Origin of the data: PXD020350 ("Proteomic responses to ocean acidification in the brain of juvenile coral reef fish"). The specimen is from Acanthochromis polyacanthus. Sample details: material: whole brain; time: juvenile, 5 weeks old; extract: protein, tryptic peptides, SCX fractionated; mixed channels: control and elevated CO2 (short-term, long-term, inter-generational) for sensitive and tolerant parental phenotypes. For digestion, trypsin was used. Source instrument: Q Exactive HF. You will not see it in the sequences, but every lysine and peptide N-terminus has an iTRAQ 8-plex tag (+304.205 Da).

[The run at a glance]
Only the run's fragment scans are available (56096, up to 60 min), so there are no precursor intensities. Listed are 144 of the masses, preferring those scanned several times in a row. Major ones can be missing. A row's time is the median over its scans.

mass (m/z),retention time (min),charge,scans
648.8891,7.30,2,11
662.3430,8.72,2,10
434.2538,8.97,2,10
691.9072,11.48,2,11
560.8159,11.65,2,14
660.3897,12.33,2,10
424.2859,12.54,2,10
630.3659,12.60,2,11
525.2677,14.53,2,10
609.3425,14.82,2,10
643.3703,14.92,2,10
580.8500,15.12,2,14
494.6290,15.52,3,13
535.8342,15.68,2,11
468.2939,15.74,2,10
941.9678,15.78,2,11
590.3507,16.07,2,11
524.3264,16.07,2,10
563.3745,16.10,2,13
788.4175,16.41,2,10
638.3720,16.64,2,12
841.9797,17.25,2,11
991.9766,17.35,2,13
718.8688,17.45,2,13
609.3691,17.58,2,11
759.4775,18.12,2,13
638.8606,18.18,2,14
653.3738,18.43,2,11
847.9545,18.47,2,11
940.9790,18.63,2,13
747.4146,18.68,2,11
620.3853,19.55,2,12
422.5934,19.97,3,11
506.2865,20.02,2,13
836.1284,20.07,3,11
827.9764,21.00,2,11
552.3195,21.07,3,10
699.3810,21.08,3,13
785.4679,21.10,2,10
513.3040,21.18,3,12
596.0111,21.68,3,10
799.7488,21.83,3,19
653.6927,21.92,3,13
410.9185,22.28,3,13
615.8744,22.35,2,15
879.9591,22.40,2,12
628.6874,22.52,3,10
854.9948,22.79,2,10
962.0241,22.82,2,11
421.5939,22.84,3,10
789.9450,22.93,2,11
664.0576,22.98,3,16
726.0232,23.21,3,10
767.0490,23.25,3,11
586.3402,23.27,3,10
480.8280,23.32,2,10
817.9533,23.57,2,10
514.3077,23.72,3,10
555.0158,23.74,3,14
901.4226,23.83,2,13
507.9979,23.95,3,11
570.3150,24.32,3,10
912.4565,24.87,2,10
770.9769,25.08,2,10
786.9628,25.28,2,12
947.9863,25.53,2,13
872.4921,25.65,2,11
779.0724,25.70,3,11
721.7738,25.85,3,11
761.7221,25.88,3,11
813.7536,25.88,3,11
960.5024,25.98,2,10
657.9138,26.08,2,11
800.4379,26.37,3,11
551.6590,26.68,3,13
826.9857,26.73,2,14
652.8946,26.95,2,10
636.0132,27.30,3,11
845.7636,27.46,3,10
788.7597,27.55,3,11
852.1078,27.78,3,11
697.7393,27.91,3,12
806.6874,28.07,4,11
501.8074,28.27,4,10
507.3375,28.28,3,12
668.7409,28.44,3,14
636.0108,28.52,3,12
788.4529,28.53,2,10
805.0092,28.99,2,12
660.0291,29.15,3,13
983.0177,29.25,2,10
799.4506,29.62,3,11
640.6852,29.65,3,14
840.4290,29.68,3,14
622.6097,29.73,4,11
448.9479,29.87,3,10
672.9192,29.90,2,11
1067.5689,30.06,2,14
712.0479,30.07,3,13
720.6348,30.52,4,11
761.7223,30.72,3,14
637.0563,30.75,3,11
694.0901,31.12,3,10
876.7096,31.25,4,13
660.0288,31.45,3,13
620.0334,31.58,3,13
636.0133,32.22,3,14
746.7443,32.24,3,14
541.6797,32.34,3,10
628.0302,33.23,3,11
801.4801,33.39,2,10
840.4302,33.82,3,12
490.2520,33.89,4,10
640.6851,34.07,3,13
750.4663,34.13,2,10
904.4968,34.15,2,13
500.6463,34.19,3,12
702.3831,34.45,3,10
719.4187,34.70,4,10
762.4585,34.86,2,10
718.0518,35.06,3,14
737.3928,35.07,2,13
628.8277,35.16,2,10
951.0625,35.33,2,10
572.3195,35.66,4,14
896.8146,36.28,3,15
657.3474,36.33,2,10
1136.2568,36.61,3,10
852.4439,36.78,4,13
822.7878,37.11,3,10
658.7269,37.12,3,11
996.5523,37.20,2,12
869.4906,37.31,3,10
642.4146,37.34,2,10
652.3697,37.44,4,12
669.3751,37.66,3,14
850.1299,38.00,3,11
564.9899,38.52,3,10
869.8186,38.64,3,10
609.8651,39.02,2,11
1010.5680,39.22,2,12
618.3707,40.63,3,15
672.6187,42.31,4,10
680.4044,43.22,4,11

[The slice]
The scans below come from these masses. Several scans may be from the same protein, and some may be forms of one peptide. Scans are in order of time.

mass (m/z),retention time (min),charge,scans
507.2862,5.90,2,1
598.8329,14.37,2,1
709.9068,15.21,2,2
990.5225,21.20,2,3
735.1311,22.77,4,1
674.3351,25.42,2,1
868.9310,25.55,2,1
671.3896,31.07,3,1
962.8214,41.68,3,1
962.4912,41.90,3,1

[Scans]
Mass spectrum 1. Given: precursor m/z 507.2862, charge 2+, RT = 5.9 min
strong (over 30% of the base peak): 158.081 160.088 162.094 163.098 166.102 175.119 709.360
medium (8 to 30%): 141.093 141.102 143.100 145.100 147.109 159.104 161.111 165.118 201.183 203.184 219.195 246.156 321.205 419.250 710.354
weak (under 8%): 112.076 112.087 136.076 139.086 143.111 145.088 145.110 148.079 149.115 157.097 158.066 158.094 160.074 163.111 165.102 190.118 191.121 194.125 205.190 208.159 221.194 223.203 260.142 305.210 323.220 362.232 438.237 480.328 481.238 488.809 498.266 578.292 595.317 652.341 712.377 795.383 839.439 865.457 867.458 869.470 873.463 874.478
ID: GGPPPER
Match probability: 90%
From: Staphylococcal nuclease domain-containing protein (A0A3Q1GJV7)
Labelled peaks: R-NH3 immonium (112.087), y1-NH3 (158.094), y1 (175.119), intact tag (305.210), b1 (362.232), b2 (419.250), y4-NH3 (481.238), y4 (498.266), y5-NH3 (578.292), y5 (595.317), y6 (652.341)

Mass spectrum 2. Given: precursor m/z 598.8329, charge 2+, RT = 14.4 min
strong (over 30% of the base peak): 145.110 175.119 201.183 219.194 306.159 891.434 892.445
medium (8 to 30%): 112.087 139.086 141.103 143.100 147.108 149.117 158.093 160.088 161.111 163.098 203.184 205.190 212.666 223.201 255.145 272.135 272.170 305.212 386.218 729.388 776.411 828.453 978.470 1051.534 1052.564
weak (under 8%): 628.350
ID: YTIENPR
Match probability: 99%
From: Staphylococcal nuclease domain-containing protein (A0A3Q1GJV7)
Labelled peaks: R-NH3 immonium (112.087), y1-NH3 (158.093), y1 (175.119), y2-NH3 (255.145), y2 (272.170), intact tag (305.212), y5-NH3(2+) (306.159), y3 (386.218), y5 (628.350), y6 (729.388)

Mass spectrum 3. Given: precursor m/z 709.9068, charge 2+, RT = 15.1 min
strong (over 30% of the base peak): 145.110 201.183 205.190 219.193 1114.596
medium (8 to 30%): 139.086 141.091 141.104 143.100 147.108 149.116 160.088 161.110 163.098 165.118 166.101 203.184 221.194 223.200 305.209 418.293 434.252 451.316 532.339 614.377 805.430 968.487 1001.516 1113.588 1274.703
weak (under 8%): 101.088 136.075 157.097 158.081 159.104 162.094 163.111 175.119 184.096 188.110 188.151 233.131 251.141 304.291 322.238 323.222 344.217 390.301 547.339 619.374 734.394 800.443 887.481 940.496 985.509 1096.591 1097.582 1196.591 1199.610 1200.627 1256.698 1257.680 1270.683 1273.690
ID: LNSGEYK
Match probability: 99%
From: Staphylococcal nuclease domain-containing protein (A0A3Q1GJV7)
Labelled peaks: Y immonium (136.075), intact tag (305.209), a1 (390.301), b1 (418.293), y1 (451.316), b2 (532.339), y2 (614.377), b3 (619.374), y4 (800.443), b5 (805.430), y5 (887.481), a6 (940.496), b6 (968.487), y6 (1001.516)

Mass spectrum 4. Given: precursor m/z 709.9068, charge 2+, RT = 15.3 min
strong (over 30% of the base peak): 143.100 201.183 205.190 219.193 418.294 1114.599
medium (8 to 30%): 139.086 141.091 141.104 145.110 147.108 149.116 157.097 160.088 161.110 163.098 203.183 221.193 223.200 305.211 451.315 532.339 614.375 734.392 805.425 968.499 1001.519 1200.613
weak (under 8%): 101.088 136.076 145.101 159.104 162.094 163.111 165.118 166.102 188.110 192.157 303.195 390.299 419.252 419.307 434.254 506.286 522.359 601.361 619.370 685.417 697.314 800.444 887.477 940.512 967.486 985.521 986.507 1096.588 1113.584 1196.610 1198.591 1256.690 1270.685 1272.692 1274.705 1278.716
Same precursor as scan 3 and at about the same time. Shared peaks include that scan's b3, b5, b6, y1, y2, y4, y5 and y6.
ID: LNSGEYK
Match probability: 99%
From: Staphylococcal nuclease domain-containing protein (A0A3Q1GJV7)
Labelled peaks: Y immonium (136.076), intact tag (305.211), a1 (390.299), b1 (418.294), y1 (451.315), b2 (532.339), b3-H2O (601.361), y2 (614.375), b3 (619.370), y4 (800.444), b5 (805.425), y5 (887.477), b6 (968.499), y6 (1001.519)

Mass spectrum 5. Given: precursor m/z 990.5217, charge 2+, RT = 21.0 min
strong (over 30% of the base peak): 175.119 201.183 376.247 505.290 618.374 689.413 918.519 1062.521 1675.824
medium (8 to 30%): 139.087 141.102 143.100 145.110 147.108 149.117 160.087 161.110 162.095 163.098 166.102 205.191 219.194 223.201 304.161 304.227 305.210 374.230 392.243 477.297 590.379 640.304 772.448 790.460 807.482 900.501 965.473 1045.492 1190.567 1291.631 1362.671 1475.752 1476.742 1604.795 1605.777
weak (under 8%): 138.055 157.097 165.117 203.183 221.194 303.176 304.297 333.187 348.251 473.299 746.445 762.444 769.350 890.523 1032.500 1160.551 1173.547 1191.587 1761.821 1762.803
ID: AEIATQPPVEGSYSAR
Match probability: 99%
From: Staphylococcal nuclease domain-containing protein (A0A3Q1GJV7)
Labelled peaks: y1 (175.119), intact tag (305.210), y3 (333.187), a1 (348.251), b1 (376.247), a2 (477.297), b2 (505.290), a3 (590.379), b3 (618.374), y6 (640.304), b4 (689.413), y7 (769.350), b5-H2O (772.448), b5 (790.460), a6 (890.523), b6-H2O (900.501), b6 (918.519), y9 (965.473), y10-NH3 (1045.492), y10 (1062.521), y11-NH3 (1173.547), y11 (1190.567), y12 (1291.631), y13 (1362.671), y14 (1475.752), y15 (1604.795)

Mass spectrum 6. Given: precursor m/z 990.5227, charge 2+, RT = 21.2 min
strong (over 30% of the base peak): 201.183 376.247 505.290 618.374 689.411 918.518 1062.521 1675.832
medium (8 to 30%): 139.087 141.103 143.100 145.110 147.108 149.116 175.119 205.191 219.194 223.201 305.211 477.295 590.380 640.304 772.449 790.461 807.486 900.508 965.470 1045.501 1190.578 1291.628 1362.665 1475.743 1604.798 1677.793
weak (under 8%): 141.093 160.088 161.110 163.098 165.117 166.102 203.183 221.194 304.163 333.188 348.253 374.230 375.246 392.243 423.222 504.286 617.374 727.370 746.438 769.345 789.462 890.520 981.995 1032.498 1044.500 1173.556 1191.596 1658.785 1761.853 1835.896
The same precursor as scan 5 and at about the same time. Shared peaks include scan 5's y7, y9, y10, y11, y12, y13, y14 and y15.
ID: AEIATQPPVEGSYSAR
Match probability: 99%
From: Staphylococcal nuclease domain-containing protein (A0A3Q1GJV7)
Labelled peaks: y1 (175.119), intact tag (305.211), y3 (333.188), a1 (348.253), b1 (376.247), int(PPVE) (423.222), a2 (477.295), b2 (505.290), a3 (590.380), b3 (618.374), y6 (640.304), b4 (689.411), y7 (769.345), b5-H2O (772.449), b5 (790.461), a6 (890.520), b6-H2O (900.508), b6 (918.518), y9 (965.470), y10-H2O (1044.500), y10-NH3 (1045.501), y10 (1062.521), y11-NH3 (1173.556), y11 (1190.578), y12 (1291.628), y13 (1362.665), y14 (1475.743), y15 (1604.798)

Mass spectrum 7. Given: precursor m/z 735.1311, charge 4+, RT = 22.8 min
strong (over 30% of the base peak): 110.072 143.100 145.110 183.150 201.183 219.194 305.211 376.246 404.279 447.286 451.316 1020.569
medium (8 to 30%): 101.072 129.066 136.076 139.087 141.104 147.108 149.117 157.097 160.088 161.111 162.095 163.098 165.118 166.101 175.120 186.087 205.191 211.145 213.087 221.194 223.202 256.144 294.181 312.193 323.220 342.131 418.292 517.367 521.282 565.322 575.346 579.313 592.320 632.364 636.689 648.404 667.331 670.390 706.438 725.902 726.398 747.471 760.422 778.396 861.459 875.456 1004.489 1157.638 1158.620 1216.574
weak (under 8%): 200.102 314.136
ID: AAQGQPDTKDTPDEPWAFQAR
Match probability: 99%
From: Staphylococcal nuclease domain-containing protein (A0A3Q1GJV7)
Labelled peaks: Q immonium (101.072), y1 (175.120), intact tag (305.211), int(PDT) (314.136), int(PDE) (342.131), b1 (376.246), b2 (447.286), y4 (521.282), b3 (575.346), y5 (592.320), b4 (632.364), b5 (760.422), y6 (778.396), b11(2+) (861.459), y7 (875.456), y8 (1004.489), y10 (1216.574)

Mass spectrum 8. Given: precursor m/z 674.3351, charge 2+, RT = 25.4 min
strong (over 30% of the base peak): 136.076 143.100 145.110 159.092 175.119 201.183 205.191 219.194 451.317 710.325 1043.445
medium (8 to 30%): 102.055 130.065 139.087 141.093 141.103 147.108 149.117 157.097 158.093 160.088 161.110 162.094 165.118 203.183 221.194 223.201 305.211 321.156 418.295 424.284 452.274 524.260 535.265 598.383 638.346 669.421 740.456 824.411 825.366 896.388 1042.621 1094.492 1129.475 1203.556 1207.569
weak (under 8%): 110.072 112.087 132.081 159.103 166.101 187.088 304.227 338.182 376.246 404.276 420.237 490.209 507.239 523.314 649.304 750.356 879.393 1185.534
ID: FADGEWYR
Match probability: 99%
From: Staphylococcal nuclease domain-containing protein (A0A3Q1GJV7)
Labelled peaks: E immonium (102.055), R-NH3 immonium (112.087), Y immonium (136.076), y1-NH3 (158.093), W immonium (159.092), y1 (175.119), intact tag (305.211), y2-NH3 (321.156), y2 (338.182), a1 (424.284), b1 (452.274), y3-NH3 (507.239), b2 (523.314), y3 (524.260), b3 (638.346), y5 (710.325), b5 (824.411), y7 (896.388)
Probable second peptide in the scan: DDNTETNWAAFK (3+), giving y1 (451.317), b2 (535.265), y2 (598.383), y3 (669.421), y4 (740.456), b4 (750.356), b5 (879.393), b7 (1094.492)

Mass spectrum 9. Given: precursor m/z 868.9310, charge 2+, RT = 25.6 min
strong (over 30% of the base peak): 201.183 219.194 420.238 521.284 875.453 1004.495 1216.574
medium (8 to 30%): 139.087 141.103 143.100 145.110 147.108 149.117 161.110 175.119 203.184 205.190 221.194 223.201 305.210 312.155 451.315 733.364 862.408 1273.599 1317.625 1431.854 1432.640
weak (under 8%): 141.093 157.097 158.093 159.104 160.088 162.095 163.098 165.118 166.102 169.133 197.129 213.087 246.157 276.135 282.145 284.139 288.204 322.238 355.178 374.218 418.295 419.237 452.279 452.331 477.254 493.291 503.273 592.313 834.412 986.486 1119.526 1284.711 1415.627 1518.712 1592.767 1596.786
Against scan 7, this peptide measures about 1200.65 Da lighter. Recurring here: that scan's y1, y5, y7 and y8.
ID: DTPDEPWAFQAR
Match probability: 99%
From: Staphylococcal nuclease domain-containing protein (A0A3Q1GJV7)
Labelled peaks: y1-NH3 (158.093), y1 (175.119), int(PD) (213.087), y2 (246.157), int(FQ) (276.135), int(PW) (284.139), intact tag (305.210), int(PWA) (355.178), y3 (374.218), b1 (420.238), a2 (493.291), b2-H2O (503.273), b2 (521.284), y5 (592.313), b4 (733.364), a5 (834.412), b5 (862.408), y7 (875.453), y8-H2O (986.486), y8 (1004.495), y9 (1119.526), b8 (1216.574), y11 (1317.625)

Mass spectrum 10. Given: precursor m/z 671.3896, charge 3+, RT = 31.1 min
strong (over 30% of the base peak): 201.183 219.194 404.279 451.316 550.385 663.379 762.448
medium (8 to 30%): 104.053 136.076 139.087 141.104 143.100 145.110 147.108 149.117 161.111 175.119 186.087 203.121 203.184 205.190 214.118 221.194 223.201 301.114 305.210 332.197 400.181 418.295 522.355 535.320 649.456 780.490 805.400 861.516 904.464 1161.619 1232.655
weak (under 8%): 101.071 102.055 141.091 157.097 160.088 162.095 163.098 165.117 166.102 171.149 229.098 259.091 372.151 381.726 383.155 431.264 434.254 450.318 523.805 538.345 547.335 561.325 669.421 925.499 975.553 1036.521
ID: VMQVVNADAMVVK
Match probability: 99%
From: Staphylococcal nuclease domain-containing protein (A0A3Q1GJV7)
Labelled peaks: Q immonium (101.071), M immonium (104.053), int(NA) (186.087), int(VN) (214.118), int(NAD) (301.114), intact tag (305.210), int(NADA) (372.151), int(VNAD) (400.181), b1 (404.279), y1 (451.316), b2 (535.320), y2 (550.385), y3 (649.456), b3 (663.379), b4 (762.448), y4 (780.490), b5 (861.516), b6 (975.553), b8 (1161.619), b9 (1232.655)

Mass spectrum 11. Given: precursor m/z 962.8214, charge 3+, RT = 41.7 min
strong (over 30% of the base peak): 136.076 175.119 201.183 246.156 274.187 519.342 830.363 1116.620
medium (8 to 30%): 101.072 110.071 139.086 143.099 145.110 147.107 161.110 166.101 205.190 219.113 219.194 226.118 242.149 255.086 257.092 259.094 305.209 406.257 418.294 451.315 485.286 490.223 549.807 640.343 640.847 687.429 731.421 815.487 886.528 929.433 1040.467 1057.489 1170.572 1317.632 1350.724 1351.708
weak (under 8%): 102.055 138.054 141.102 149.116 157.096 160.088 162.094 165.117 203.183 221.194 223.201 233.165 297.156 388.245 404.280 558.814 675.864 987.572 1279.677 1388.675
ID: TLPAQATEYAFAFIQVPQDEDAR at M+1
Match probability: 99%
From: Staphylococcal nuclease domain-containing protein (A0A3Q1GJV7)
Labelled peaks: Q immonium (101.072), E immonium (102.055), Y immonium (136.076), y1 (175.119), int(AF) (219.113), int(PQ) (226.118), int(IQ) (242.149), y2 (246.156), int(PAQ) (297.156), intact tag (305.209), b1 (406.257), y4 (490.223), b2 (519.342), b4 (687.429), b5 (815.487), y7 (830.363), b6 (886.528), y8 (929.433), b7 (987.572), y9-NH3 (1040.467), y9 (1057.489), b8 (1116.620), y10 (1170.572), b9 (1279.677), y11 (1317.632), b10 (1350.724), y12 (1388.675)

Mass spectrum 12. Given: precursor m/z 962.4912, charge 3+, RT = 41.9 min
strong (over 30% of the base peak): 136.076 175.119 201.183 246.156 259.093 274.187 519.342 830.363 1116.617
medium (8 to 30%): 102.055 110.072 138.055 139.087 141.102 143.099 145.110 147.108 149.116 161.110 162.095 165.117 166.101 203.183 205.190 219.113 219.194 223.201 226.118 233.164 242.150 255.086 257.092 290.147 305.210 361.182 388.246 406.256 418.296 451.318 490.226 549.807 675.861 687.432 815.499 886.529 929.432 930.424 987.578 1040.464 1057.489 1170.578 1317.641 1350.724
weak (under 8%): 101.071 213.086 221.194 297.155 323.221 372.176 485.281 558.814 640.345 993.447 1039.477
ID: TLPAQATEYAFAFIQVPQDEDAR
Match probability: 99%
From: Staphylococcal nuclease domain-containing protein (A0A3Q1GJV7)
Labelled peaks: Q immonium (101.071), E immonium (102.055), Y immonium (136.076), y1 (175.119), int(AF) (219.113), int(PQ) (226.118), int(IQ) (242.150), y2 (246.156), int(AFA) (290.147), int(PAQ) (297.155), intact tag (305.210), y3 (361.182), b1 (406.256), y4 (490.226), b2 (519.342), b4 (687.432), b5 (815.499), y7 (830.363), b6 (886.529), y8 (929.432), b7 (987.578), y9-H2O (1039.477), y9-NH3 (1040.464), y9 (1057.489), b8 (1116.617), y10 (1170.578), y11 (1317.641), b10 (1350.724)

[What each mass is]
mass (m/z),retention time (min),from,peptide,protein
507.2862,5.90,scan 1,GGPPPER,Staphylococcal nuclease domain-containing protein (A0A3Q1GJV7)
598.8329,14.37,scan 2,YTIENPR,Staphylococcal nuclease domain-containing protein (A0A3Q1GJV7)
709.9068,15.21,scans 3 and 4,LNSGEYK,Staphylococcal nuclease domain-containing protein (A0A3Q1GJV7)
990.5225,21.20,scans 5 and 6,AEIATQPPVEGSYSAR,Staphylococcal nuclease domain-containing protein (A0A3Q1GJV7)
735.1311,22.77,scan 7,AAQGQPDTKDTPDEPWAFQAR,Staphylococcal nuclease domain-containing protein (A0A3Q1GJV7)
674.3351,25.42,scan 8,FADGEWYR,Staphylococcal nuclease domain-containing protein (A0A3Q1GJV7)
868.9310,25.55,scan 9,DTPDEPWAFQAR,Staphylococcal nuclease domain-containing protein (A0A3Q1GJV7)
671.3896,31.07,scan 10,VMQVVNADAMVVK,Staphylococcal nuclease domain-containing protein (A0A3Q1GJV7)
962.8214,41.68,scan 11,TLPAQATEYAFAFIQVPQDEDAR at M+1,Staphylococcal nuclease domain-containing protein (A0A3Q1GJV7)
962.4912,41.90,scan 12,TLPAQATEYAFAFIQVPQDEDAR,Staphylococcal nuclease domain-containing protein (A0A3Q1GJV7)

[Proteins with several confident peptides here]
- Scans 1, 2, 3, 4, 5, 6, 7, 8, 9, 10, 11 and 12: 9 peptides of Staphylococcal nuclease domain-containing protein (A0A3Q1GJV7). These scans cover residues 40-46, 62-82, 178-184, 346-365, 716-731, 740-747 and 788-810 of its 917 residues.